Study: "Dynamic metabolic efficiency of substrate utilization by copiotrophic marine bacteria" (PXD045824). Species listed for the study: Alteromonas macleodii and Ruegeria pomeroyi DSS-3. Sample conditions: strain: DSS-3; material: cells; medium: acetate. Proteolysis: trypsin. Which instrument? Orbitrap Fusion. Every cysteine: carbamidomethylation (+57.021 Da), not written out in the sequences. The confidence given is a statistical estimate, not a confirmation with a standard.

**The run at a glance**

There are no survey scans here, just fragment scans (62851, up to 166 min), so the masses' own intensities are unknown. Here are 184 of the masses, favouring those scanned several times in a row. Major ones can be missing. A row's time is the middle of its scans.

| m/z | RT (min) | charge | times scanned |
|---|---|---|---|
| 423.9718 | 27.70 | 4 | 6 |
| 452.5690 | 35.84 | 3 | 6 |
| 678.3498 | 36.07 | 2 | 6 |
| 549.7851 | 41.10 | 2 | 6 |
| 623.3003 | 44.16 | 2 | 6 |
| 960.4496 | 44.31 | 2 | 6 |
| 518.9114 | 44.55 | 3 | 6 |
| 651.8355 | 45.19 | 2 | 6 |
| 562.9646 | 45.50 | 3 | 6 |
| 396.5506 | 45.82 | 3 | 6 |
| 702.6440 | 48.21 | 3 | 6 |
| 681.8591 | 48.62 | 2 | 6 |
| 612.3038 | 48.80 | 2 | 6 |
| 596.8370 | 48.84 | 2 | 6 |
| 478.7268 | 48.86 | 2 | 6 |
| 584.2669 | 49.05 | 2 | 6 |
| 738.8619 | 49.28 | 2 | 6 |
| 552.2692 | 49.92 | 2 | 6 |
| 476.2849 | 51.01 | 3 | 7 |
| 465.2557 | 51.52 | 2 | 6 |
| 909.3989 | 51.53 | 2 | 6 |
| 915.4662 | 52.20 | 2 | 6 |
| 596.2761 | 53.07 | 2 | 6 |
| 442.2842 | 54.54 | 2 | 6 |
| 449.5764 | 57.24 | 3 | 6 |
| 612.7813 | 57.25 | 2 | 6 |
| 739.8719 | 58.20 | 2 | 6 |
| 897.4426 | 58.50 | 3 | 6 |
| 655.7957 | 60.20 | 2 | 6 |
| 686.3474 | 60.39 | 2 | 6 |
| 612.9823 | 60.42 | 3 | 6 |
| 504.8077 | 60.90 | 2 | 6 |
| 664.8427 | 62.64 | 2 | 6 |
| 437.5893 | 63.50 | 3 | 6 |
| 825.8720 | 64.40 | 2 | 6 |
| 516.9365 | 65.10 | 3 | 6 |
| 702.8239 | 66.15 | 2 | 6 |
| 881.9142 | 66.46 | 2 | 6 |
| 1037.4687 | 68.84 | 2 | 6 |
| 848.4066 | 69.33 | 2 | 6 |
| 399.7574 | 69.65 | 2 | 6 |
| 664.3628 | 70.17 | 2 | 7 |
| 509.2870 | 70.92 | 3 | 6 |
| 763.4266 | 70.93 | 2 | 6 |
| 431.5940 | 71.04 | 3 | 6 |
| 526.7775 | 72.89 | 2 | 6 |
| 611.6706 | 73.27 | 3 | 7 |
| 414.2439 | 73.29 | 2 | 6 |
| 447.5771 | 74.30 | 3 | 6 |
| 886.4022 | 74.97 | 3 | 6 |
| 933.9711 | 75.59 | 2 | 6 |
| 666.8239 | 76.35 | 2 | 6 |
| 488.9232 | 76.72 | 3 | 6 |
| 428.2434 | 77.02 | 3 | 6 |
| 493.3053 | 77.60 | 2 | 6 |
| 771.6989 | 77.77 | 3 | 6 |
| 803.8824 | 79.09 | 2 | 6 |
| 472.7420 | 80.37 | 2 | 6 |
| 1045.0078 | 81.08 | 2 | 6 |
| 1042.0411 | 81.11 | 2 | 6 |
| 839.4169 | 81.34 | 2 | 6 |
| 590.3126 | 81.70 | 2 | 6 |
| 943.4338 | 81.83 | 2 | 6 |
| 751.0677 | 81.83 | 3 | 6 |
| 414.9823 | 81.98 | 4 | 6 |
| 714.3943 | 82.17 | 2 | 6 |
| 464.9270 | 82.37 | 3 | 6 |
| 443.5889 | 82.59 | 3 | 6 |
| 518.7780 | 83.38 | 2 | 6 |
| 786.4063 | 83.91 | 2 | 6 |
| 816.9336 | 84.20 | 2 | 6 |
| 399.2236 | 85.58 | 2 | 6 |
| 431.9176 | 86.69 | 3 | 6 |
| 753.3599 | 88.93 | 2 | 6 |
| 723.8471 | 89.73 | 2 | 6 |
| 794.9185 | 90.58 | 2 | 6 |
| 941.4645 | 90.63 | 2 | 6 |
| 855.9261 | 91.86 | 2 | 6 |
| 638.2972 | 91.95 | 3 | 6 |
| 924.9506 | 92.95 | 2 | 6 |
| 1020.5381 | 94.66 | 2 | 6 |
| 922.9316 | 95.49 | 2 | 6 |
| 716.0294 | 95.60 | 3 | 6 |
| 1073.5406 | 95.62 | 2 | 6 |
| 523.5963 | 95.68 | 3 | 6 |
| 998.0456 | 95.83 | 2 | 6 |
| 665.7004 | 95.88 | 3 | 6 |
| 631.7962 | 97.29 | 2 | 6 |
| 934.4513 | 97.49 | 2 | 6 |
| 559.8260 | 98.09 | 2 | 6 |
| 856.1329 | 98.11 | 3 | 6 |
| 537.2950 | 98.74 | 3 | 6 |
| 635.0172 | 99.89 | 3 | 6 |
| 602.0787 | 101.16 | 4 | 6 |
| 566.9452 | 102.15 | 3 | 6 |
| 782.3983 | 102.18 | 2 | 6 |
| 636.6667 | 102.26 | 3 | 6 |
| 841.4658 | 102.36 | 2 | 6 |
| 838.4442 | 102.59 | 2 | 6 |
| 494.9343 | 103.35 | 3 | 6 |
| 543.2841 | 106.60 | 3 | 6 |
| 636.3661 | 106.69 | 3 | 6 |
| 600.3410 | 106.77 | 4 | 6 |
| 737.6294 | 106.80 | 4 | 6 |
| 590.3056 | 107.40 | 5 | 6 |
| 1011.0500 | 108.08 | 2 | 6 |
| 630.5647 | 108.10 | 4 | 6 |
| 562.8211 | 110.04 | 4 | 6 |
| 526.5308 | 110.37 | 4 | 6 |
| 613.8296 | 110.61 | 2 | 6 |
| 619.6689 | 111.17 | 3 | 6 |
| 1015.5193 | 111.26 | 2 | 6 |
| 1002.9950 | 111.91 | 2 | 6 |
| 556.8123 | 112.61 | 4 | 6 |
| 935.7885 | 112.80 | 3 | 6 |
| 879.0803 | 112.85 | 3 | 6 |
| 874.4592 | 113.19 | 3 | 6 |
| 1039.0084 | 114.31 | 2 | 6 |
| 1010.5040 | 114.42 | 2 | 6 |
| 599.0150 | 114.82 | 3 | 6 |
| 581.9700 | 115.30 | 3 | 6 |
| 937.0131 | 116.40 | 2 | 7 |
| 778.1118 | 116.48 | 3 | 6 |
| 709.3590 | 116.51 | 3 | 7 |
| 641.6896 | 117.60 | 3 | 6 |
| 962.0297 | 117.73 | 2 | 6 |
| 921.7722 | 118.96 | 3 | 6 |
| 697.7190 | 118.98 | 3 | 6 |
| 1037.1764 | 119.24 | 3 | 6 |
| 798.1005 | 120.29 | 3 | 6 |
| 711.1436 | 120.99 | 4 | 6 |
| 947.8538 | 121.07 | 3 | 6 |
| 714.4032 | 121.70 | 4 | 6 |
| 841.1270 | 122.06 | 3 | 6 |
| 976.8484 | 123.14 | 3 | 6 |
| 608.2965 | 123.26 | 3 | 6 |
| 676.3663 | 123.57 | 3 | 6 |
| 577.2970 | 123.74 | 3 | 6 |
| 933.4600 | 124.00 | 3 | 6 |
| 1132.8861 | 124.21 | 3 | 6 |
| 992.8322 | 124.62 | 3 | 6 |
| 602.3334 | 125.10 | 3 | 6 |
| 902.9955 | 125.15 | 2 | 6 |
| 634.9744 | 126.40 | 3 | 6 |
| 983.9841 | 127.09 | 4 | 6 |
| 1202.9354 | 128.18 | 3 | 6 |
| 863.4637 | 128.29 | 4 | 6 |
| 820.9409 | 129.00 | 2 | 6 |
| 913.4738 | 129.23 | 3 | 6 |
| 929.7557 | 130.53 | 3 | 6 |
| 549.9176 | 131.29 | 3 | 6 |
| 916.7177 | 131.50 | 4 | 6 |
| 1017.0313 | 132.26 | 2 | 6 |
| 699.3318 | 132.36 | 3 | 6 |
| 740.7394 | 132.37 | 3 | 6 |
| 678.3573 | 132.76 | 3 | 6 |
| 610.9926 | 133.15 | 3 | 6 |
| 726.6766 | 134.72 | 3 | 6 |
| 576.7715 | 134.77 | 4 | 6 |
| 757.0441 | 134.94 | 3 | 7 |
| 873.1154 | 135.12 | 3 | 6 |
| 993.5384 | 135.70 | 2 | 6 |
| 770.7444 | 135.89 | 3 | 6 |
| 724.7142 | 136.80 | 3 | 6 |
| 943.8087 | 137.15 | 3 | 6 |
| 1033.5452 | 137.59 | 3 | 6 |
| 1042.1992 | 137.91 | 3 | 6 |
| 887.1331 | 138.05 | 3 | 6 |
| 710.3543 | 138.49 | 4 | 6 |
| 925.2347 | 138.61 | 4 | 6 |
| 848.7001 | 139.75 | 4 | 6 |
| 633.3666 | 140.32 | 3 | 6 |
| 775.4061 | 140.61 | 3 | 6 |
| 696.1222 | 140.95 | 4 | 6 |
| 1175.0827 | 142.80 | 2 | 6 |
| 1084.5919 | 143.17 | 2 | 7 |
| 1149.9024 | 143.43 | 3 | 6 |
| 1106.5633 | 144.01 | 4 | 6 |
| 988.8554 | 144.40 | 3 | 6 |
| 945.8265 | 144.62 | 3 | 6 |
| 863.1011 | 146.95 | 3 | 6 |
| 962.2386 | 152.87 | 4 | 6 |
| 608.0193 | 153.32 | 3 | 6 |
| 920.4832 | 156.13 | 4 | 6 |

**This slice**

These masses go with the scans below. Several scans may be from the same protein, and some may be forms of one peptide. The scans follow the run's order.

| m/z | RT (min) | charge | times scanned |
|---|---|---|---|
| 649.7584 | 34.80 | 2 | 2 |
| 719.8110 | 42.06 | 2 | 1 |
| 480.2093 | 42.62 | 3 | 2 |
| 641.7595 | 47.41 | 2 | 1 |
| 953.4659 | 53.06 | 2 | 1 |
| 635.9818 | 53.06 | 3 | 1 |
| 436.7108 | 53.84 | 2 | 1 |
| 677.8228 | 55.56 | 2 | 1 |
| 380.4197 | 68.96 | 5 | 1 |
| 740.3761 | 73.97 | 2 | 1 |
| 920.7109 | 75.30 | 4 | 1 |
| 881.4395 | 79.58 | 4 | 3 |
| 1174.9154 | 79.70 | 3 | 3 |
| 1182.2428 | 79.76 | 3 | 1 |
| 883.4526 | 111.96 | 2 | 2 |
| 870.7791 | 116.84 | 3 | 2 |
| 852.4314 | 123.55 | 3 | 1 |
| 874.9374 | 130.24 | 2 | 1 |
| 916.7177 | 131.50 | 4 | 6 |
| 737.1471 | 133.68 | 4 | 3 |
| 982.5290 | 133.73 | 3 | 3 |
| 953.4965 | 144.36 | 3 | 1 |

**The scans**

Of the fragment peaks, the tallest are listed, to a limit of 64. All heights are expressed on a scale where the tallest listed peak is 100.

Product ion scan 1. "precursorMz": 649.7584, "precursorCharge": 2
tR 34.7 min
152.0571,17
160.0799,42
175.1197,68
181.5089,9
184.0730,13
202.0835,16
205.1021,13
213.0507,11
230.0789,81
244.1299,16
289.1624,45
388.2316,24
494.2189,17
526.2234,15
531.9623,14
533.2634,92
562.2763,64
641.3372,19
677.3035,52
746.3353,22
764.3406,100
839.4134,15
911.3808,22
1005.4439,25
Peptide call: NDGTM(+15.99)SDCLNR
Reliability: 99%
Competing matches: nothing close
Protein: ADP-ribose pyrophosphatase (trgB, Q5LS50)
Interpreted peaks:
175.1197 → y1 +R
289.1624 → y2 +N
562.2763 → y4 +CL
677.3035 → y5 +D
764.3406 → y6 +S
911.3808 → y7 +M(+15.99)
230.0789 → b2 +ND
746.3353 → y6-H2O
1005.4439 → y9-CH4SO
526.2234 → y9-H2O++
213.0507 → b2-NH3
202.0835 → a2

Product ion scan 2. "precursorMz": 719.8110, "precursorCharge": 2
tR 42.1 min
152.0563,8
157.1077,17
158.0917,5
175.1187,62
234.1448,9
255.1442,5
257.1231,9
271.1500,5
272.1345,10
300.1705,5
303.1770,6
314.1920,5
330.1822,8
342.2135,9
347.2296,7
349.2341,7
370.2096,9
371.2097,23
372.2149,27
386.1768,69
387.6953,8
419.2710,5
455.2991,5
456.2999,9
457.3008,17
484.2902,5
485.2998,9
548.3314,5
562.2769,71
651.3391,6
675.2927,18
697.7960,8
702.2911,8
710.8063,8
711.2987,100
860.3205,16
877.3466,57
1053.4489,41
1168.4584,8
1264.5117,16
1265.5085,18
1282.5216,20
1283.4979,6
Peptide call: RNDGTMSDCLNR
Reliability: 99%
Competing matches: nothing close
Protein: ADP-ribose pyrophosphatase (trgB, Q5LS50)
Interpreted peaks:
175.1187 → y1 +R
562.2769 → y4 +CLN
1053.4489 → y9
1168.4584 → y10 +D
1282.5216 → y11 +N
271.1500 → b2 +RN
386.1768 → b3 +D
675.2927 → b6 +GTM
877.3466 → b8 +SD
1264.5117 → b11 +CLN
157.1077 → y1-H2O
158.0917 → y1-NH3
272.1345 → y2-NH3
1265.5085 → y11-NH3
860.3205 → b8-NH3
710.8063 → parent-H2O++
711.2987 → parent-NH3++

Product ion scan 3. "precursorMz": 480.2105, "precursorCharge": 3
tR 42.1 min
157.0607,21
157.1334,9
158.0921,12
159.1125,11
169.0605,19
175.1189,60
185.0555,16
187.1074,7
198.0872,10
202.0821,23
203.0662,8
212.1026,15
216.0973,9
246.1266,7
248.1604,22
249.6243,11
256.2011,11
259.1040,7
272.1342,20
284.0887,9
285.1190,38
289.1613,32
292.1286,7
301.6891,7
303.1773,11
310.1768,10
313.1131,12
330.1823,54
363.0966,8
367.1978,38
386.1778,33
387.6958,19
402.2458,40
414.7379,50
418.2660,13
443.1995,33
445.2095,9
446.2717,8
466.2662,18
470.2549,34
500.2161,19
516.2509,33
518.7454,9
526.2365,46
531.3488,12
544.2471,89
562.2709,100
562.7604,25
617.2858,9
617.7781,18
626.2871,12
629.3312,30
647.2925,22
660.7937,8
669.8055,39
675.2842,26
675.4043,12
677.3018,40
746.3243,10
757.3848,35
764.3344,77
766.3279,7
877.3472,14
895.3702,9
The same neutral mass as scan 2, at another charge and at about the same time. The peaks in common include scan 2's b3, b6, b8, y1 and y4.
Peptide call: RNDGTMSDCLNR
Reliability: 99%
Competing matches: nothing close
Protein: ADP-ribose pyrophosphatase (trgB, Q5LS50)
Interpreted peaks:
175.1189 → y1 +R
289.1613 → y2 +N
402.2458 → y3 +L
562.2709 → y4 +C
677.3018 → y5 +D
764.3344 → y6 +S
895.3702 → y7 +M
386.1778 → b3 +RND
443.1995 → b4 +G
544.2471 → b5 +T
675.2842 → b6 +M
877.3472 → b8 +SD
158.0921 → y1-NH3
272.1342 → y2-NH3
746.3243 → y6-H2O
526.2365 → b5-H2O
516.2509 → a5
647.2925 → a6
185.0555 → int SD-H2O
203.0662 → int SD
363.0966 → int SDC
Probable second peptide in the scan: SNGAYVGYK (2+), giving b2 202.0821, b3 259.1040, y2 310.1768, y3 367.1978, y4 466.2662, y5 629.3312, y7 757.3848

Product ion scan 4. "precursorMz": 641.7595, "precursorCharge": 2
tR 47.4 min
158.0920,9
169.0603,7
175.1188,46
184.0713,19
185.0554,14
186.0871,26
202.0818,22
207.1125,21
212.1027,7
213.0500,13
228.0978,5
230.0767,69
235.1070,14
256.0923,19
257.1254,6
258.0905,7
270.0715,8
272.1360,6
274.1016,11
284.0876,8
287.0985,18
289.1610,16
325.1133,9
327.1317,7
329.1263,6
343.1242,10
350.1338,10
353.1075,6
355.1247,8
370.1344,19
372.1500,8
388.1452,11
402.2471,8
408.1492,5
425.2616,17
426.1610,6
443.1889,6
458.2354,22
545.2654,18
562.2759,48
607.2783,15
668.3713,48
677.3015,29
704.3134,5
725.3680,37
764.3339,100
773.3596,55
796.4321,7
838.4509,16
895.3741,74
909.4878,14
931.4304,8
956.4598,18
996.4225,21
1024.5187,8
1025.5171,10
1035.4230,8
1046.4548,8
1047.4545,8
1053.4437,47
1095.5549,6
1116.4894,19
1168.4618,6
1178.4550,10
Compared with scan 1, the neutral mass is about 16.00 Da lighter. Shared peaks include scan 1's b2, y1, y2, y4, y5 and y6. Shifted by that mass: that scan's y7 to 895.3741.
Peptide call: NDGTMSDCLNR
Reliability: 99%
Competing matches: nothing close
Protein: ADP-ribose pyrophosphatase (trgB, Q5LS50)
Interpreted peaks:
175.1188 → y1 +R
289.1610 → y2 +N
402.2471 → y3 +L
562.2759 → y4 +C
677.3015 → y5 +D
764.3339 → y6 +S
895.3741 → y7 +M
996.4225 → y8 +T
1053.4437 → y9 +G
1168.4618 → y10 +D
230.0767 → b2 +ND
287.0985 → b3 +G
388.1452 → b4 +T
158.0920 → y1-NH3
272.1360 → y2-NH3
213.0500 → b2-NH3
270.0715 → b3-NH3
370.1344 → b4-H2O
202.0818 → a2
256.0923 → int DGT-H2O
274.1016 → int DGT
Probable second peptide in the scan: YADSAPMPASDR (2+), giving b2 235.1070, b3 350.1338, y5 545.2654, y7 773.3596, y9 931.4304, y10 1046.4548

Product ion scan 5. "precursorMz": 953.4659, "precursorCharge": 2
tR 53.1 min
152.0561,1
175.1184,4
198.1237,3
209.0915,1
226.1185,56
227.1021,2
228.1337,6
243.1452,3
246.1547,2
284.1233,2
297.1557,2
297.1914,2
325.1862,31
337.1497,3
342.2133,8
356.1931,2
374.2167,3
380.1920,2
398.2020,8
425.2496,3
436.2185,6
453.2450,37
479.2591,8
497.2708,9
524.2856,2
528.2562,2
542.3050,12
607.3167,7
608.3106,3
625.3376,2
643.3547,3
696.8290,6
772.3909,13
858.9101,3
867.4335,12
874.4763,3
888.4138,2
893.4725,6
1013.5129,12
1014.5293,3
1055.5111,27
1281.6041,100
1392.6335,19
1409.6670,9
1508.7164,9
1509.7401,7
Peptide call: ATPQVQPEPADETPAQAR
Reliability: 99%
Competing matches: nothing close
Protein: Peptidoglycan binding domain protein (SPO1354, Q5LTQ9)
Interpreted peaks:
175.1184 → y1 +R
246.1547 → y2 +A
374.2167 → y3 +Q
542.3050 → y5 +PA
643.3547 → y6 +T
772.3909 → y7 +E
1055.5111 → y10 +PAD
528.2562 → y10++
1281.6041 → y12 +PE
1409.6670 → y13 +Q
1508.7164 → y14 +V
867.4335 → y16++ +PQ
398.2020 → b4
497.2708 → b5 +V
625.3376 → b6 +Q
1392.6335 → y13-NH3
696.8290 → y13-NH3++
858.9101 → y16-NH3++
380.1920 → b4-H2O
479.2591 → b5-H2O
607.3167 → b6-H2O
608.3106 → b6-NH3
198.1237 → int PQ-CO
209.0915 → int PE-H2O
226.1185 → int PQ
227.1021 → int PE
228.1337 → int QV
284.1233 → int PAD
297.1557 → int PAQ
325.1862 → int PQV
356.1931 → int QVQ
453.2450 → int PQVQ

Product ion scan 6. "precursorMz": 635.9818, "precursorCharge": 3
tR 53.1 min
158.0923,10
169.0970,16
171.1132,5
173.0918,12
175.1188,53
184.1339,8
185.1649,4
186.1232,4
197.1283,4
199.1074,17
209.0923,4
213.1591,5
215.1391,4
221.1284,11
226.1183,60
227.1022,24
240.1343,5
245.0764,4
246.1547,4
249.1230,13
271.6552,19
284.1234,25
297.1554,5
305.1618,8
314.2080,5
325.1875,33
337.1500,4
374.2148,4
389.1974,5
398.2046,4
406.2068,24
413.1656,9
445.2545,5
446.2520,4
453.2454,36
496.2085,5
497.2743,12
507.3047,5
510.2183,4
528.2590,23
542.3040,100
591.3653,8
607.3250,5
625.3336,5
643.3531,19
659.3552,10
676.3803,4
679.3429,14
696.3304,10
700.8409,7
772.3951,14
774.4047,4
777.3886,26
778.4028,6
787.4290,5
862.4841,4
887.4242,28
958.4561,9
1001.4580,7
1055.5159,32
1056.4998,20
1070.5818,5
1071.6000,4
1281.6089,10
The same neutral mass as scan 5, at another charge and at about the same time. Shared peaks include scan 5's y2, y3, y5, y6, y7, y10, y10++ and y12.
Peptide call: ATPQVQPEPADETPAQAR
Reliability: 99%
Competing matches: nothing close
Protein: Peptidoglycan binding domain protein (SPO1354, Q5LTQ9)
Interpreted peaks:
175.1188 → y1 +R
246.1547 → y2 +A
374.2148 → y3 +Q
445.2545 → y4 +A
542.3040 → y5 +P
271.6552 → y5++
643.3531 → y6 +T
772.3951 → y7 +E
887.4242 → y8 +D
958.4561 → y9 +A
1055.5159 → y10 +P
528.2590 → y10++
1281.6089 → y12 +PE
173.0918 → b2 +AT
398.2046 → b4 +PQ
497.2743 → b5 +V
625.3336 → b6 +Q
158.0923 → y1-NH3
696.3304 → y13-H2O++
607.3250 → b6-H2O
169.0970 → int PA
171.1132 → int TP-CO
199.1074 → int TP
209.0923 → int PE-H2O
226.1183 → int PQ
227.1022 → int PE
245.0764 → int DE
284.1234 → int PAD
297.1554 → int PAQ
325.1875 → int PQV
413.1656 → int EPAD
453.2454 → int PQVQ
510.2183 → int PEPAD
679.3429 → int PQVQPE

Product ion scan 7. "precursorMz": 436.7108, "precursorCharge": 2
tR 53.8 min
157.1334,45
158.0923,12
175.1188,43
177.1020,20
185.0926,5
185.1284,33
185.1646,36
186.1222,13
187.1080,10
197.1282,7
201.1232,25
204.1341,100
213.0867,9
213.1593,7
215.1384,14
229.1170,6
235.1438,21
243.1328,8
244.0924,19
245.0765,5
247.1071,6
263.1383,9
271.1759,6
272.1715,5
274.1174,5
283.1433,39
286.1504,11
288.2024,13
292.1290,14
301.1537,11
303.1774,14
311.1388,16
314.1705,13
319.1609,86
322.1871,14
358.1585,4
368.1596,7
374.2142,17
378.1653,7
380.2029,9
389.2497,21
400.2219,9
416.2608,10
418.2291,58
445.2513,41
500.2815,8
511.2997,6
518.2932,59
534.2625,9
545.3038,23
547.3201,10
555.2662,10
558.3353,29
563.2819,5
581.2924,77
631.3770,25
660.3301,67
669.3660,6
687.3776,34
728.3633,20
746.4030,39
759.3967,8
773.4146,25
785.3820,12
Peptide call: SGFYVDGK
Reliability: 99%
Competing matches: nothing close
Protein: Peptidoglycan binding domain protein (SPO1354, Q5LTQ9)
Interpreted peaks:
204.1341 → y2 +GK
319.1609 → y3 +D
418.2291 → y4 +V
581.2924 → y5 +Y
728.3633 → y6 +F
785.3820 → y7 +G
292.1290 → b3 +SGF
186.1222 → y2-H2O
187.1080 → y2-NH3
301.1537 → y3-H2O
400.2219 → y4-H2O
563.2819 → y5-H2O
274.1174 → b3-H2O
368.1596 → int GFY
378.1653 → int YVD
Probable second peptide in the scan: VLDELQR (2+), giving y1 175.1188, b2 213.1593, y2 303.1774, y3 416.2608, y4 545.3038, y5 660.3301, y6 773.4146

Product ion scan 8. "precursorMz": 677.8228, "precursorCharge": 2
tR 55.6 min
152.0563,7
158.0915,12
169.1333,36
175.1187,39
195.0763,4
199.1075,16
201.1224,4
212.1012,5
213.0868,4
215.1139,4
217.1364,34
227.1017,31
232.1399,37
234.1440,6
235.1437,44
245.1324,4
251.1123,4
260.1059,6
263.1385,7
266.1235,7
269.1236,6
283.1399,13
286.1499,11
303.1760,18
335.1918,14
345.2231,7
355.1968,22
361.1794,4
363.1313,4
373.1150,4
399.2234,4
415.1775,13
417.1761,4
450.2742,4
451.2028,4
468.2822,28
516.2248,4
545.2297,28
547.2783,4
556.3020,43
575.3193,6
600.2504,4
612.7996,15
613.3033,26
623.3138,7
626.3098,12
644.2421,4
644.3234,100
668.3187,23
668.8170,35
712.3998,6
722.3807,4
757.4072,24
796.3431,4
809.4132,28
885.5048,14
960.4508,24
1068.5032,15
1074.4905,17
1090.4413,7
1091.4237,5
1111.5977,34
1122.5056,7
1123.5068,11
Peptide call: ERGSDSFTLEGR as its M+1 isotope
Reliability: 99%
Competing matches: nothing close
Protein: Peptidoglycan binding domain protein (SPO1354, Q5LTQ9)
Interpreted peaks:
175.1187 → y1 +R
232.1399 → y2 +G
361.1794 → y3 +E
575.3193 → y5 +TL
722.3807 → y6 +F
809.4132 → y7 +S
612.7996 → y11++
286.1499 → b2 +ER
545.2297 → b5 +GSD
1122.5056 → b10
158.0915 → y1-NH3
215.1139 → y2-NH3
269.1236 → b2-NH3
668.3187 → parent-H2O++
613.3033 → y11++ 13C
668.8170 → parent-H2O++ 13C
1123.5068 → b10 13C

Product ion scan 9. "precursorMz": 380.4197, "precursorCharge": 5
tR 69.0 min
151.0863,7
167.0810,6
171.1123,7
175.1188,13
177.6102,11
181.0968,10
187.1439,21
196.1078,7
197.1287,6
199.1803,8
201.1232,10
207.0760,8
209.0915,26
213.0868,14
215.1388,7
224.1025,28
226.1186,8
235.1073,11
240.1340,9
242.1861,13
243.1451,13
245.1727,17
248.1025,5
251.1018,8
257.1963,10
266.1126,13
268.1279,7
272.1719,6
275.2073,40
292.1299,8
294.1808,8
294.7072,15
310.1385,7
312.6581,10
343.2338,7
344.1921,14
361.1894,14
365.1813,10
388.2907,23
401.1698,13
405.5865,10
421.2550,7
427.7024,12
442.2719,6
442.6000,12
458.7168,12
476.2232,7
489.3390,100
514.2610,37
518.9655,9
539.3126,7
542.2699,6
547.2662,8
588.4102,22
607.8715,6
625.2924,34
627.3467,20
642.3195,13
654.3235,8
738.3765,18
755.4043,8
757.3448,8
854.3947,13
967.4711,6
Peptide call: no peptide assigned

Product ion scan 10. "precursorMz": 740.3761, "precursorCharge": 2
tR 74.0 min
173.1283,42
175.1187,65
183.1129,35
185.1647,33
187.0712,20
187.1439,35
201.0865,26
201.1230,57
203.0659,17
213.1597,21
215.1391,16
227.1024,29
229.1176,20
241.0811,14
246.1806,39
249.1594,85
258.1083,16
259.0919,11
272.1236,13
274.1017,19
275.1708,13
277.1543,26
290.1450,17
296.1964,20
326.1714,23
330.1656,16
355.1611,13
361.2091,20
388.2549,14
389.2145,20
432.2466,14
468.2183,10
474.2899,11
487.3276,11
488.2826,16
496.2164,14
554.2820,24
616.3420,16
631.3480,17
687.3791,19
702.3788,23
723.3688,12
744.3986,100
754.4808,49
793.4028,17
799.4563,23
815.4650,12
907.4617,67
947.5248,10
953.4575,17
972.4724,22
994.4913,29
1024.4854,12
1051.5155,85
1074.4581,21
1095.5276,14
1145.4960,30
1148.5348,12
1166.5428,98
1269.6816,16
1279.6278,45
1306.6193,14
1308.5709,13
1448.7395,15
Peptide call: VTLDGSYGAQVVDR
Reliability: 99%
Competing matches: nothing close
Protein: Peptidoglycan binding domain protein (SPO1354, Q5LTQ9)
Interpreted peaks:
175.1187 → y1 +R
290.1450 → y2 +D
389.2145 → y3 +V
488.2826 → y4 +V
616.3420 → y5 +Q
687.3791 → y6 +A
744.3986 → y7 +G
907.4617 → y8 +Y
994.4913 → y9 +S
1051.5155 → y10 +G
1166.5428 → y11 +D
1279.6278 → y12 +L
201.1230 → b2 +VT
1148.5348 → y11-H2O
183.1129 → b2-H2O
296.1964 → b3-H2O
173.1283 → a2
187.1439 → int TL-CO
215.1391 → int TL
229.1176 → int LD
330.1656 → int TLD
Probable second peptide in the scan: DAAEAATEAGFSVDK (2+), giving b2 187.0712, b3 258.1083, y3 361.2091, y7 723.3688, y9 953.4575, y11 1095.5276

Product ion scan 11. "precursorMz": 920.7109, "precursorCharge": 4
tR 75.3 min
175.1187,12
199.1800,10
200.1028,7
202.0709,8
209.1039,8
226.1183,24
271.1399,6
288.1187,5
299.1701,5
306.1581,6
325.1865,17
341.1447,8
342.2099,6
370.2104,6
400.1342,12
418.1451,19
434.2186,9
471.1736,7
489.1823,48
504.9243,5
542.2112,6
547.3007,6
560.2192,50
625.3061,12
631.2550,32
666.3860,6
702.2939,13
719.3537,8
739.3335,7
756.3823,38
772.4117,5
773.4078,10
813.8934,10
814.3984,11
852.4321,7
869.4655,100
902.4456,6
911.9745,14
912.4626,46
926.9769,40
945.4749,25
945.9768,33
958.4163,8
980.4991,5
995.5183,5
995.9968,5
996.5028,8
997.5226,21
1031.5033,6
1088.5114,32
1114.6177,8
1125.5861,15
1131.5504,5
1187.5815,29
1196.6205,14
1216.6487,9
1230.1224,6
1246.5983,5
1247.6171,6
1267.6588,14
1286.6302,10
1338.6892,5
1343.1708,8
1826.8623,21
Peptide call: GAAVAPVEQTAPEPVAEATPQVQPEPADETPAQARR as its M+1 isotope
Reliability: 70%
Competing matches: GAAVAPVEQ(+0.98)TAPEPVAEATPQVQPEPADETPAQARR (confidence 20%)
Protein: Peptidoglycan binding domain protein (SPO1354, Q5LTQ9)
Interpreted peaks for the first candidate:
175.1187 → y1 +R
719.3537 → y13++
945.4749 → y17++
995.9968 → y18++ +T
1031.5033 → y19++ +A
1131.5504 → y21++ +AE
200.1028 → b3 +GAA
299.1701 → b4 +V
370.2104 → b5 +A
995.5183 → b11
342.2099 → a5
945.9768 → y17++ 13C
996.5028 → y18++ 13C

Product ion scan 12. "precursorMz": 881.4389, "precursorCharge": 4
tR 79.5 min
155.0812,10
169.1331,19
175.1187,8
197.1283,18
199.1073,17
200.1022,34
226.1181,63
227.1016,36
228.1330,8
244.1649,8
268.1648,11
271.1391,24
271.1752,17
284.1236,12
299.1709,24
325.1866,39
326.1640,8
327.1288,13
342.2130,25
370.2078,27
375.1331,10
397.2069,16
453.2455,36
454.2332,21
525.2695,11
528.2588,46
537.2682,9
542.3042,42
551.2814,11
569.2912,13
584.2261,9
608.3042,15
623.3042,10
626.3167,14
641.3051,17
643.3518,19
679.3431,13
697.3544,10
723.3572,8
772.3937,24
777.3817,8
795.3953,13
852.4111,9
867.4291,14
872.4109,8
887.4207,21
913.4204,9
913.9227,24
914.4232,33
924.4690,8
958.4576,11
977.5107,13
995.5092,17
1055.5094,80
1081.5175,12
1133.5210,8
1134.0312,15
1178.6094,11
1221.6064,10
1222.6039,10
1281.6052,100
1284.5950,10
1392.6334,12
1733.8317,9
Relative to scan 6, this peptide measures about 1616.80 Da heavier. Recurring here: that scan's y5, y6, y7, y8, y9, y10, y10++ and y12.
Peptide call: GAAVAPVEQTAPEPVAEATPQVQPEPADETPAQAR
Reliability: 90%
Competing matches: nothing close
Protein: Peptidoglycan binding domain protein (SPO1354, Q5LTQ9)
Interpreted peaks:
175.1187 → y1 +R
542.3042 → y5
643.3518 → y6 +T
772.3937 → y7 +E
887.4207 → y8 +D
958.4576 → y9 +A
1055.5094 → y10 +P
528.2588 → y10++
1281.6052 → y12 +PE
641.3051 → y12++
1733.8317 → y16
867.4291 → y16++
200.1022 → b3 +GAA
299.1709 → b4 +V
370.2078 → b5 +A
924.4690 → b10
995.5092 → b11 +A
1221.6064 → b13 +PE
1392.6334 → y13-NH3
977.5107 → b11-H2O
271.1752 → a4
342.2130 → a5
169.1331 → int PV-CO
197.1283 → int PV
199.1073 → int TP
226.1181 → int PQ
227.1016 → int PE
228.1330 → int QV
268.1648 → int VAP
271.1391 → int AQA
284.1236 → int PAD
325.1866 → int PQV
397.2069 → int APVE
453.2455 → int PQVQ
569.2912 → int PVAEAT
623.3042 → int PEPVAE
626.3167 → int PVEQTA
679.3431 → int PQVQPE
1222.6039 → b13 13C

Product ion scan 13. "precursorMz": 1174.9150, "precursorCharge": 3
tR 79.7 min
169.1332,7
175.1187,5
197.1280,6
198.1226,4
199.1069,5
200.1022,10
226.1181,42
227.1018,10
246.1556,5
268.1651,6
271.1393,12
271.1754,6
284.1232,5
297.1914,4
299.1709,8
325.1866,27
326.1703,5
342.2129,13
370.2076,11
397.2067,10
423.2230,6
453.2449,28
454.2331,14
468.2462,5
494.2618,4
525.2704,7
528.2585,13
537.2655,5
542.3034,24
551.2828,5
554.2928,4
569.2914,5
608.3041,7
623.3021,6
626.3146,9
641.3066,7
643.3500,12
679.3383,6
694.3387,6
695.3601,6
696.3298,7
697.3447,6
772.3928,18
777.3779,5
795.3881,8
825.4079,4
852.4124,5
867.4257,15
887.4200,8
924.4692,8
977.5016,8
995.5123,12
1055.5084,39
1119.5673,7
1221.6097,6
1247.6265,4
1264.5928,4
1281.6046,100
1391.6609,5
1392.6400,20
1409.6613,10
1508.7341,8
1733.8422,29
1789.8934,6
Same neutral mass as scan 12, at another charge and at about the same time. The peaks in common include scan 12's y7, y8, y10, y10++, y12, y12++, y16 and y16++.
Peptide call: GAAVAPVEQTAPEPVAEATPQVQPEPADETPAQAR
Reliability: 99%
Competing matches: nothing close
Protein: Peptidoglycan binding domain protein (SPO1354, Q5LTQ9)
Interpreted peaks:
175.1187 → y1 +R
246.1556 → y2 +A
542.3034 → y5 +PAQ
643.3500 → y6 +T
772.3928 → y7 +E
887.4200 → y8 +D
1055.5084 → y10 +PA
528.2585 → y10++
1281.6046 → y12 +PE
641.3066 → y12++
1409.6613 → y13 +Q
1508.7341 → y14 +V
1733.8422 → y16 +PQ
867.4257 → y16++
200.1022 → b3 +GAA
299.1709 → b4 +V
370.2076 → b5 +A
924.4692 → b10
995.5123 → b11 +A
1221.6097 → b13 +PE
1789.8934 → b19
1391.6609 → y13-H2O
1392.6400 → y13-NH3
696.3298 → y13-H2O++
977.5016 → b11-H2O
271.1754 → a4
342.2129 → a5
169.1332 → int PV-CO
197.1280 → int PV
198.1226 → int PQ-CO
199.1069 → int TP
226.1181 → int PQ
227.1018 → int PE
268.1651 → int VAP
271.1393 → int AQA
284.1232 → int PAD
325.1866 → int PQV
326.1703 → int PVE
397.2067 → int APVE
423.2230 → int PEPV
453.2449 → int PQVQ
468.2462 → int PVAEA
494.2618 → int PEPVA
569.2914 → int PVAEAT
623.3021 → int PEPVAE
626.3146 → int PVEQTA
679.3383 → int PQVQPE

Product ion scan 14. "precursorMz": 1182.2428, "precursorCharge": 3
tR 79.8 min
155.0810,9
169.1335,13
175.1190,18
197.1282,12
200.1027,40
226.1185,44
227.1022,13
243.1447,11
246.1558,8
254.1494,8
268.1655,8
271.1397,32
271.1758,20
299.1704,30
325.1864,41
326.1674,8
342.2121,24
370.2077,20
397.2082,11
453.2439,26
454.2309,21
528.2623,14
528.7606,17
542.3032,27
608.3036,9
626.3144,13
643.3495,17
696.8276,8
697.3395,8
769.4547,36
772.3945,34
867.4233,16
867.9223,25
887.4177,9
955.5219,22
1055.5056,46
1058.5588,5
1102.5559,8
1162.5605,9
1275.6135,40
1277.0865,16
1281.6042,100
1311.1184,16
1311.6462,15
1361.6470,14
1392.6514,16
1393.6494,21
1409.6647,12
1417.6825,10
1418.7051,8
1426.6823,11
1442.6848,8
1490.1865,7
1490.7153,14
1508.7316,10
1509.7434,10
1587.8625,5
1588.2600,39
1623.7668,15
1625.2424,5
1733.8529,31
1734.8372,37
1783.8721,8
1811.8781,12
Relative to scan 12, this peptide measures about 21.98 Da heavier. Shared peaks include scan 12's y6, y7, y8, y10, y10++, y12, y16 and y16++.
Peptide call: GAAVAPVEQTAPEPVAEATPQVQPEPADETPAQAR with a sodium ion in place of a proton (+21.982 Da) (unlocalised)
Reliability: 90%
Competing matches: nothing close
Protein: Peptidoglycan binding domain protein (SPO1354, Q5LTQ9)
Interpreted peaks:
175.1190 → y1 +R
246.1558 → y2 +A
542.3032 → y5 +PAQ
643.3495 → y6 +T
772.3945 → y7 +E
887.4177 → y8 +D
1055.5056 → y10 +PA
528.2623 → y10++
1281.6042 → y12 +PE
1409.6647 → y13 +Q
1508.7316 → y14 +V
1733.8529 → y16 +PQ
867.4233 → y16++
1162.5605 → y22++
1275.6135 → y24++ +PE
1311.1184 → y25++ +A
1361.6470 → y26++ +T
1490.1865 → y28++ +EQ
1588.2600 → y30++ +PV
1623.7668 → y31++ +A
200.1027 → b3 +GAA
299.1704 → b4 +V
370.2077 → b5 +A
1811.8781 → b19
696.8276 → y13-NH3++
1490.7153 → y14-H2O
271.1758 → a4
342.2121 → a5
1783.8721 → a19
169.1335 → int PV-CO
197.1282 → int PV
226.1185 → int PQ
227.1022 → int PE
268.1655 → int VAP
271.1397 → int AQA
325.1864 → int PQV
397.2082 → int APVE
453.2439 → int PQVQ
454.2309 → int PVEQ
626.3144 → int PVEQTA
528.7606 → y10++ 13C
867.9223 → y16++ 13C
1509.7434 → y14 13C

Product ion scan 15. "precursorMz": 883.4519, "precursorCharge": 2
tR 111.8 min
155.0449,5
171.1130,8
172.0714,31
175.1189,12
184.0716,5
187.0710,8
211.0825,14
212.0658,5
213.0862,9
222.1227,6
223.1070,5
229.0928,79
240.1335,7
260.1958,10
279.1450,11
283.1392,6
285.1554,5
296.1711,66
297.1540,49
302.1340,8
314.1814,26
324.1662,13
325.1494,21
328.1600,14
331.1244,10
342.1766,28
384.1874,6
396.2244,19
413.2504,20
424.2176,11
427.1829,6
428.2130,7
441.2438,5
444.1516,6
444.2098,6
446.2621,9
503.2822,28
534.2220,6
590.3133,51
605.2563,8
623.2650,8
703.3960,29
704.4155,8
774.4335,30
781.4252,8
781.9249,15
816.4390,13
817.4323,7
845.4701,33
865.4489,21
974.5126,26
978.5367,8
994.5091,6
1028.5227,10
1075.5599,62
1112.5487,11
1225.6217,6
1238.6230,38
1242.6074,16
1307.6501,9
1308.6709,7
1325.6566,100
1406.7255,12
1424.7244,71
Peptide call: GNGIVSYTEAALSGGEIK
Reliability: 98%
Competing matches: nothing close
Protein: Peptidoglycan binding domain protein (SPO1354, Q5LTQ9)
Interpreted peaks:
260.1958 → y2 +IK
446.2621 → y4 +GE
503.2822 → y5 +G
590.3133 → y6 +S
703.3960 → y7 +L
774.4335 → y8 +A
845.4701 → y9 +A
974.5126 → y10 +E
1075.5599 → y11 +T
1238.6230 → y12 +Y
1325.6566 → y13 +S
1424.7244 → y14 +V
172.0714 → b2 +GN
229.0928 → b3 +G
342.1766 → b4 +I
441.2438 → b5 +V
1307.6501 → y13-H2O
1406.7255 → y14-H2O
155.0449 → b2-NH3
211.0825 → b3-H2O
212.0658 → b3-NH3
324.1662 → b4-H2O
325.1494 → b4-NH3
424.2176 → b5-NH3
314.1814 → a4
413.2504 → a5
171.1130 → int GI
187.0710 → int GE
285.1554 → int NGI
302.1340 → int TEA
331.1244 → int SGGE

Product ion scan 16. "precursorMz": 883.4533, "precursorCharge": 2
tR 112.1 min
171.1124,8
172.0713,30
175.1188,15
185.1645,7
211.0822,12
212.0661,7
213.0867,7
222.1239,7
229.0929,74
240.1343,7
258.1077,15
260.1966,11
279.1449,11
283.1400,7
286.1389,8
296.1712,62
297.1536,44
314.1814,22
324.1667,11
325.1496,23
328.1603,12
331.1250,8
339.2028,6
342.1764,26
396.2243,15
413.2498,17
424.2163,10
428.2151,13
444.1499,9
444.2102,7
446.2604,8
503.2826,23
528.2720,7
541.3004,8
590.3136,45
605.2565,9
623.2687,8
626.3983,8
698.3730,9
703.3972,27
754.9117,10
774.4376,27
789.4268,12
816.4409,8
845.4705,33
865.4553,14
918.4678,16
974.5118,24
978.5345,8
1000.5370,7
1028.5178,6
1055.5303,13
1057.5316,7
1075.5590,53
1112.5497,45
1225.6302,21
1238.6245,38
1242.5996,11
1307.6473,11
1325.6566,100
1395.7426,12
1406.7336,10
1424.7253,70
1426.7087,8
Same precursor as scan 15 and at about the same time. Recurring here: scan 15's y7, y8, y9, y10, y11, y12, y13 and y14.
Peptide call: GNGIVSYTEAALSGGEIK
Reliability: 98%
Competing matches: nothing close
Protein: Peptidoglycan binding domain protein (SPO1354, Q5LTQ9)
Interpreted peaks:
260.1966 → y2 +IK
446.2604 → y4 +GE
503.2826 → y5 +G
590.3136 → y6 +S
703.3972 → y7 +L
774.4376 → y8 +A
845.4705 → y9 +A
974.5118 → y10 +E
1075.5590 → y11 +T
1238.6245 → y12 +Y
1325.6566 → y13 +S
1424.7253 → y14 +V
172.0713 → b2 +GN
229.0929 → b3 +G
342.1764 → b4 +I
528.2720 → b6 +VS
1307.6473 → y13-H2O
211.0822 → b3-H2O
212.0661 → b3-NH3
324.1667 → b4-H2O
325.1496 → b4-NH3
424.2163 → b5-NH3
314.1814 → a4
171.1124 → int GI
331.1250 → int SGGE

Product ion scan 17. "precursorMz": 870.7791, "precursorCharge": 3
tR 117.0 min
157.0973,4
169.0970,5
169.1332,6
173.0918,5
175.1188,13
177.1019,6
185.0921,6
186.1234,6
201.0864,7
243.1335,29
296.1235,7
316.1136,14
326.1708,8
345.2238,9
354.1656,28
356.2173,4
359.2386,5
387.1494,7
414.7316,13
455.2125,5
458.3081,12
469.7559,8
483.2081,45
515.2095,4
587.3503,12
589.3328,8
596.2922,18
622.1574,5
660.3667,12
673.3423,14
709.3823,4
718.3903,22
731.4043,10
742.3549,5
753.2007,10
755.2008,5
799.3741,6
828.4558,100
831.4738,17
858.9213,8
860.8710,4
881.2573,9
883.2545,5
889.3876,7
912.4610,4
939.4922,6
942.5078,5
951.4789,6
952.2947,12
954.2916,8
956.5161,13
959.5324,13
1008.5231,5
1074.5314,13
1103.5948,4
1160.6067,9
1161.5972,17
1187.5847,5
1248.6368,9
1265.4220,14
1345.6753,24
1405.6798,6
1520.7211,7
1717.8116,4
Peptide call: no confident match

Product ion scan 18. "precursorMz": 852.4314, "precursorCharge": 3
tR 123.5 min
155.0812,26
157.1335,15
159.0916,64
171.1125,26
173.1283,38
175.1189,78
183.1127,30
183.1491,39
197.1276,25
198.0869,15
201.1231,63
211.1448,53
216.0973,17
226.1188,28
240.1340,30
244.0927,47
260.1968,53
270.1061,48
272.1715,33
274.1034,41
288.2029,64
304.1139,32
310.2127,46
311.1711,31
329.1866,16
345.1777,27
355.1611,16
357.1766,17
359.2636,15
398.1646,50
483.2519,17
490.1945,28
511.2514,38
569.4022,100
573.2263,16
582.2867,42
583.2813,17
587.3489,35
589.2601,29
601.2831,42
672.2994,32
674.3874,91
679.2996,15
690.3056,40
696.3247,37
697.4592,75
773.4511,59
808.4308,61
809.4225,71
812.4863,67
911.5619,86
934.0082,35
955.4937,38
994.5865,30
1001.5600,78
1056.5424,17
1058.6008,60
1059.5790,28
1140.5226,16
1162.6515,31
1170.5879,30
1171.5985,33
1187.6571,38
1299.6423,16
Peptide call: TDGVLDPAAGGDAVQ(+0.98)SVDLVSGLEIR
Reliability: 70%
Competing matches: TDGVLDPAAGGDAVQSVDLVSGLEIR as its M+1 isotope (confidence 20%)
Protein: Peptidoglycan binding domain protein (SPO1354, Q5LTQ9)
Interpreted peaks for the first candidate:
175.1189 → y1 +R
288.2029 → y2 +I
587.3489 → y5 +GLE
674.3874 → y6 +S
773.4511 → y7 +V
1001.5600 → y9 +DL
1187.6571 → y11 +SV
274.1034 → b3 +TDG
601.2831 → b6 +VLD
1140.5226 → b13
355.1611 → b4-H2O
240.1340 → int PAA
244.0927 → int GDA

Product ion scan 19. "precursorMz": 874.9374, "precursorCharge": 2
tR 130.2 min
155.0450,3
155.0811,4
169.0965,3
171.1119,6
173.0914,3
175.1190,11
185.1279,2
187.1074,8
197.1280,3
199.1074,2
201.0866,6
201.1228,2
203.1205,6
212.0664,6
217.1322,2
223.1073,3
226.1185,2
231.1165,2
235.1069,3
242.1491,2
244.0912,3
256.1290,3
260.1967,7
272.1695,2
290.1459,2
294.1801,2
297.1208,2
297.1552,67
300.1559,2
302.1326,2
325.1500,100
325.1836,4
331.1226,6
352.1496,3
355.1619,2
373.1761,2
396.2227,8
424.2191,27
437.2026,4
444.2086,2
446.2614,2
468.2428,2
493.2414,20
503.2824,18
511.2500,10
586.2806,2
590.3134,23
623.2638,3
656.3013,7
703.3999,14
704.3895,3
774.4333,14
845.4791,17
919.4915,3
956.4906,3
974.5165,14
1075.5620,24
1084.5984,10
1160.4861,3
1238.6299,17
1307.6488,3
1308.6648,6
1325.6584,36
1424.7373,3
Relative to scan 15, this peptide measures about 17.03 Da lighter. Recurring here: scan 15's y7, y8, y9, y10, y11, y12, y13 and y14. Shifted by that mass: that scan's b2 to 155.0450, b3 to 212.0664, b4 to 325.1500, b5 to 424.2191.
Peptide call: GN(-17.03)GIVSYTEAALSGGEIK
Reliability: 70%
Competing matches: nothing close
Protein: Peptidoglycan binding domain protein (SPO1354, Q5LTQ9), if the peptide is right
Interpreted peaks:
260.1967 → y2 +IK
446.2614 → y4 +GE
503.2824 → y5 +G
590.3134 → y6 +S
703.3999 → y7 +L
774.4333 → y8 +A
845.4791 → y9 +A
974.5165 → y10 +E
1075.5620 → y11 +T
1238.6299 → y12 +Y
1325.6584 → y13 +S
1424.7373 → y14 +V
155.0450 → b2 +GN(-17.03)
212.0664 → b3 +G
325.1500 → b4 +I
424.2191 → b5 +V
511.2500 → b6 +S
1307.6488 → y13-H2O
493.2414 → b6-H2O
656.3013 → b7-H2O
297.1552 → a4
396.2227 → a5
169.0965 → int VS-H2O
171.1119 → int GI
173.0914 → int EA-CO
185.1279 → int AL
187.1074 → int VS
201.0866 → int EA
201.1228 → int LS
244.0912 → int GGE
300.1559 → int GEI
302.1326 → int TEA
331.1226 → int SGGE
352.1496 → int SYT

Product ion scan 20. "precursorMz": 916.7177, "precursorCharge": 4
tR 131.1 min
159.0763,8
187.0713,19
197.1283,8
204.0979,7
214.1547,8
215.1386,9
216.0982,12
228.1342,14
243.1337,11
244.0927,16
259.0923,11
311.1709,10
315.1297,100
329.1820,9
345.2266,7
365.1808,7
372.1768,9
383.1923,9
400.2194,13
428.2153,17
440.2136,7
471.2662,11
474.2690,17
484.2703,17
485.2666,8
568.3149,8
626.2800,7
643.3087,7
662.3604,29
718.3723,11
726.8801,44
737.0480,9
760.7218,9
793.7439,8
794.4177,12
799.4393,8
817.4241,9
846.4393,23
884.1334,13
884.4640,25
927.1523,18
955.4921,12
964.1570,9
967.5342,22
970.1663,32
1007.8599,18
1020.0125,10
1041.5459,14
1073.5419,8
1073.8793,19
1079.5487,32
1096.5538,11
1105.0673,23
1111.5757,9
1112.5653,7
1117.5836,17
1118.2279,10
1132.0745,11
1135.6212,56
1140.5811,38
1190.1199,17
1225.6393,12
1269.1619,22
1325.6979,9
Peptide call: LGLMAQ(+0.98)TGDAGGPVIDDQGTVVGM(+15.99)LLPAPATGQQLPR as its M+2 isotope
Reliability: 25%
Competing matches: LGLMAQTGDAGGPVIDDQGTVVGM(+15.99)LLPAPATGQQLPR as its M+3 isotope (confidence 15%); ADQINTLEELSAVAGLESLAADEPREPVRDELGR (confidence 10%); LGLMAQTGDAGGPVIDDQ(+0.98)GTVVGM(+15.99)LLPAPATGQQLPR as its M+2 isotope (confidence 10%)
Protein: Peptidoglycan binding domain protein (SPO1354, Q5LTQ9), if the peptide is right
Interpreted peaks for the first candidate:
799.4393 → y7
400.2194 → y7++
967.5342 → y9 +PA
484.2703 → y9++
1135.6212 → y11 +PA
568.3149 → y11++
1140.5811 → y22++
1132.0745 → y22-NH3++

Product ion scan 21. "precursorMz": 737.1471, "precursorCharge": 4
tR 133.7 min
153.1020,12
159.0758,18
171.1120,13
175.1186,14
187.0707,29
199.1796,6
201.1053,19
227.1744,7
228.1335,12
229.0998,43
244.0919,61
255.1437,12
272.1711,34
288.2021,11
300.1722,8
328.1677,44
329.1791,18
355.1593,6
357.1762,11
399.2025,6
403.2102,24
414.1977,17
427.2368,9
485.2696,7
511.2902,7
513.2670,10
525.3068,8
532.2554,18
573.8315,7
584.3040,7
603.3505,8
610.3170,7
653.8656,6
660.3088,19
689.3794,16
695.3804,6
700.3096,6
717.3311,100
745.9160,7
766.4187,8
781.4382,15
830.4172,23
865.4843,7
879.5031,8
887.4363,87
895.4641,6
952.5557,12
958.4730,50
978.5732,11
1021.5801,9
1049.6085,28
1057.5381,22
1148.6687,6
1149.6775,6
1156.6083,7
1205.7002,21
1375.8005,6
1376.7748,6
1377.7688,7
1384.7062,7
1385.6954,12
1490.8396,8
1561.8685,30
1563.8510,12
Peptide call: DAGLGVAVLRPEQALAPMVVAGLGQEMPR
Reliability: 99%
Competing matches: nothing close
Protein: Peptidoglycan binding domain protein (SPO1354, Q5LTQ9)
Interpreted peaks:
175.1186 → y1 +R
272.1711 → y2 +P
403.2102 → y3 +M
532.2554 → y4 +E
660.3088 → y5 +Q
717.3311 → y6 +G
830.4172 → y7 +L
887.4363 → y8 +G
958.4730 → y9 +A
1057.5381 → y10 +V
1156.6083 → y11 +V
1384.7062 → y13 +PM
187.0707 → b2 +DA
244.0919 → b3 +G
357.1762 → b4 +L
414.1977 → b5 +G
513.2670 → b6 +V
584.3040 → b7 +A
952.5557 → b10 +VLR
1049.6085 → b11 +P
525.3068 → b11++
653.8656 → b13++ +EQ
689.3794 → b14++ +A
1490.8396 → b15 +L
745.9160 → b15++
1561.8685 → b16 +A
781.4382 → b16++
255.1437 → y2-NH3
700.3096 → y6-NH3
159.0758 → a2
329.1791 → a4
485.2696 → a6
171.1120 → int GL
201.1053 → int PM-CO
228.1335 → int GLG
229.0998 → int PM
328.1677 → int PMV
355.1593 → int PEQ
399.2025 → int APMV
427.2368 → int PMVV
610.3170 → int PEQALA

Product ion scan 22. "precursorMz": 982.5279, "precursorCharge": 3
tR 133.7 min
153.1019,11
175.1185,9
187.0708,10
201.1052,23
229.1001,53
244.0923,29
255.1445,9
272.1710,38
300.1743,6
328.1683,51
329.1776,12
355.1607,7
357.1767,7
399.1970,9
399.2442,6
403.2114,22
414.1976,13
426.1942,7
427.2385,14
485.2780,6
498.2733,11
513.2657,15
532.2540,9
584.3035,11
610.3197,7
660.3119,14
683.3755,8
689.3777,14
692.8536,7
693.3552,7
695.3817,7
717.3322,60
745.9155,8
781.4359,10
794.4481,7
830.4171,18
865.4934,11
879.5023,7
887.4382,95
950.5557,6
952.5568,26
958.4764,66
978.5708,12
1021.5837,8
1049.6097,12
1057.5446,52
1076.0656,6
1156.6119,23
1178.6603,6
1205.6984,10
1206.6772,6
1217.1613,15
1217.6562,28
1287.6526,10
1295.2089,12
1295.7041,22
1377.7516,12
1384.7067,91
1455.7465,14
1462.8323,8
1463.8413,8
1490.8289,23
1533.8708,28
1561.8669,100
Same neutral mass as scan 21, at another charge and at about the same time. Shared peaks include that scan's y5, y6, y7, y8, y9, y10, y11 and y13.
Peptide call: DAGLGVAVLRPEQALAPMVVAGLGQEMPR
Reliability: 99%
Competing matches: nothing close
Protein: Peptidoglycan binding domain protein (SPO1354, Q5LTQ9)
Interpreted peaks:
175.1185 → y1 +R
272.1710 → y2 +P
403.2114 → y3 +M
532.2540 → y4 +E
660.3119 → y5 +Q
717.3322 → y6 +G
830.4171 → y7 +L
887.4382 → y8 +G
958.4764 → y9 +A
1057.5446 → y10 +V
1156.6119 → y11 +V
1287.6526 → y12 +M
1384.7067 → y13 +P
692.8536 → y13++
1455.7465 → y14 +A
1217.1613 → y23++
1295.2089 → y25++ +GV
187.0708 → b2 +DA
244.0923 → b3 +G
357.1767 → b4 +L
414.1976 → b5 +G
513.2657 → b6 +V
584.3035 → b7 +A
683.3755 → b8 +V
952.5568 → b10 +LR
1049.6097 → b11 +P
1178.6603 → b12 +E
1377.7516 → b14 +QA
689.3777 → b14++
1490.8289 → b15 +L
745.9155 → b15++
1561.8669 → b16 +A
781.4359 → b16++
255.1445 → y2-NH3
1462.8323 → a15
1533.8708 → a16
201.1052 → int PM-CO
229.1001 → int PM
328.1683 → int PMV
355.1607 → int PEQ
426.1942 → int PEQA
427.2385 → int PMVV
498.2733 → int PMVVA
610.3197 → int PEQALA
693.3552 → y13++ 13C
1217.6562 → y23++ 13C
1295.7041 → y25++ 13C
1463.8413 → a15 13C

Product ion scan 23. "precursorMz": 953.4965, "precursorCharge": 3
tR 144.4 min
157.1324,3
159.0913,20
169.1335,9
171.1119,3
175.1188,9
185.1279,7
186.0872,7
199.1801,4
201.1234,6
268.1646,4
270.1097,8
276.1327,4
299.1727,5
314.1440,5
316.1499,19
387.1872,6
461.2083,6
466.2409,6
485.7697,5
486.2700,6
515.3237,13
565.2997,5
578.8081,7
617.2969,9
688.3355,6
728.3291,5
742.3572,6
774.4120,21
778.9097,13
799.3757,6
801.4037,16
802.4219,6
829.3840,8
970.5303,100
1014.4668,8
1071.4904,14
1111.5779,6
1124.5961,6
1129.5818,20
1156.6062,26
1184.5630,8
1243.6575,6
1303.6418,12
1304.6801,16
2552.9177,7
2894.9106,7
Peptide call: IPGDSFIALSGALGQQFWPVGSDLLNR
Reliability: 90%
Competing matches: nothing close
Protein: Peptidoglycan binding domain protein (SPO1354, Q5LTQ9)
Interpreted peaks:
175.1188 → y1 +R
515.3237 → y4 +LLN
774.4120 → y7 +GSD
970.5303 → y9 +PV
485.7697 → y9++
1156.6062 → y10 +W
578.8081 → y10++
268.1646 → b3 +IPG
617.2969 → b6 +DSF
801.4037 → b8 +IA
1129.5818 → b12
1111.5779 → b12-H2O
157.1324 → int IA-CO
171.1119 → int LG
185.1279 → int IA
186.0872 → int GQ
201.1234 → int LS
270.1097 → int PGD
276.1327 → int QF
299.1727 → int LGQ
314.1440 → int GQQ
316.1499 → int SDL
159.0913 → W immonium
486.2700 → y9++ 13C
Probable second peptide in the scan: GDNRDAVAGSNMNEGGSYGIHYSYDLGGGASFEAGYR (4+), giving y4 466.2409, b7 728.3291, y7 829.3840, y10 1014.4668, y11 1071.4904, y12 1184.5630

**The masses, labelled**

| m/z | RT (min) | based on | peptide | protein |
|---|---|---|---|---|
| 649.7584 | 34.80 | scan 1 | NDGTM(+15.99)SDCLNR | trgB |
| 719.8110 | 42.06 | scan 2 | RNDGTMSDCLNR | trgB |
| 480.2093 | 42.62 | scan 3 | RNDGTMSDCLNR | trgB |
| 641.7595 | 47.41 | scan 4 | NDGTMSDCLNR | trgB |
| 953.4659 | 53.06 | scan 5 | ATPQVQPEPADETPAQAR | Peptidoglycan binding domain protein (Q5LTQ9) |
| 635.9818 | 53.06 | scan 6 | ATPQVQPEPADETPAQAR | Peptidoglycan binding domain protein (Q5LTQ9) |
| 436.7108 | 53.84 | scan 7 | SGFYVDGK | Peptidoglycan binding domain protein (Q5LTQ9) |
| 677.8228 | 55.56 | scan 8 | ERGSDSFTLEGR as its M+1 isotope | Peptidoglycan binding domain protein (Q5LTQ9) |
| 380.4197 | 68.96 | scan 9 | unknown | - |
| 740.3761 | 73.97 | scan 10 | VTLDGSYGAQVVDR | Peptidoglycan binding domain protein (Q5LTQ9) |
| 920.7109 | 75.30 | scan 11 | GAAVAPVEQTAPEPVAEATPQVQPEPADETPAQARR as its M+1 isotope (uncertain) | Peptidoglycan binding domain protein (Q5LTQ9) |
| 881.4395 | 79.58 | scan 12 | GAAVAPVEQTAPEPVAEATPQVQPEPADETPAQAR | Peptidoglycan binding domain protein (Q5LTQ9) |
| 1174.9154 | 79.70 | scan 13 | GAAVAPVEQTAPEPVAEATPQVQPEPADETPAQAR | Peptidoglycan binding domain protein (Q5LTQ9) |
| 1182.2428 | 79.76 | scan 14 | GAAVAPVEQTAPEPVAEATPQVQPEPADETPAQAR with a sodium ion in place of a proton (+21.982 Da); the site is not settled | Peptidoglycan binding domain protein (Q5LTQ9) |
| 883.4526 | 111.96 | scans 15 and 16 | GNGIVSYTEAALSGGEIK | Peptidoglycan binding domain protein (Q5LTQ9) |
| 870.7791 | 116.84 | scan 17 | unknown | - |
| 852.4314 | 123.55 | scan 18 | TDGVLDPAAGGDAVQ(+0.98)SVDLVSGLEIR (uncertain) | Peptidoglycan binding domain protein (Q5LTQ9) |
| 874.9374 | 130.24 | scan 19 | GN(-17.03)GIVSYTEAALSGGEIK (uncertain) | Peptidoglycan binding domain protein (Q5LTQ9), if the peptide is right |
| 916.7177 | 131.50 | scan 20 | LGLMAQ(+0.98)TGDAGGPVIDDQGTVVGM(+15.99)LLPAPATGQQLPR as its M+2 isotope (only a guess) | Peptidoglycan binding domain protein (Q5LTQ9), if the peptide is right |
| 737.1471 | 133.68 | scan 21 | DAGLGVAVLRPEQALAPMVVAGLGQEMPR | Peptidoglycan binding domain protein (Q5LTQ9) |
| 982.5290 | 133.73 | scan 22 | DAGLGVAVLRPEQALAPMVVAGLGQEMPR | Peptidoglycan binding domain protein (Q5LTQ9) |
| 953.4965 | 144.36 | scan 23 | IPGDSFIALSGALGQQFWPVGSDLLNR | Peptidoglycan binding domain protein (Q5LTQ9) |

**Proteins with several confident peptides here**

- Scans 1, 2, 3 and 4: 2 peptides of ADP-ribose pyrophosphatase (trgB, Q5LS50). These scans cover residues 204-215 of its 371 residues.
- Scans 5, 6, 7, 8, 10, 11, 12, 13, 14, 15, 16, 18, 21, 22 and 23: 10 peptides of Peptidoglycan binding domain protein (SPO1354, Q5LTQ9). These scans cover residues 147-209, 357-386, 414-439, 446-453 and 469-511 of its 639 residues. Scans 19 and 20 may belong here too.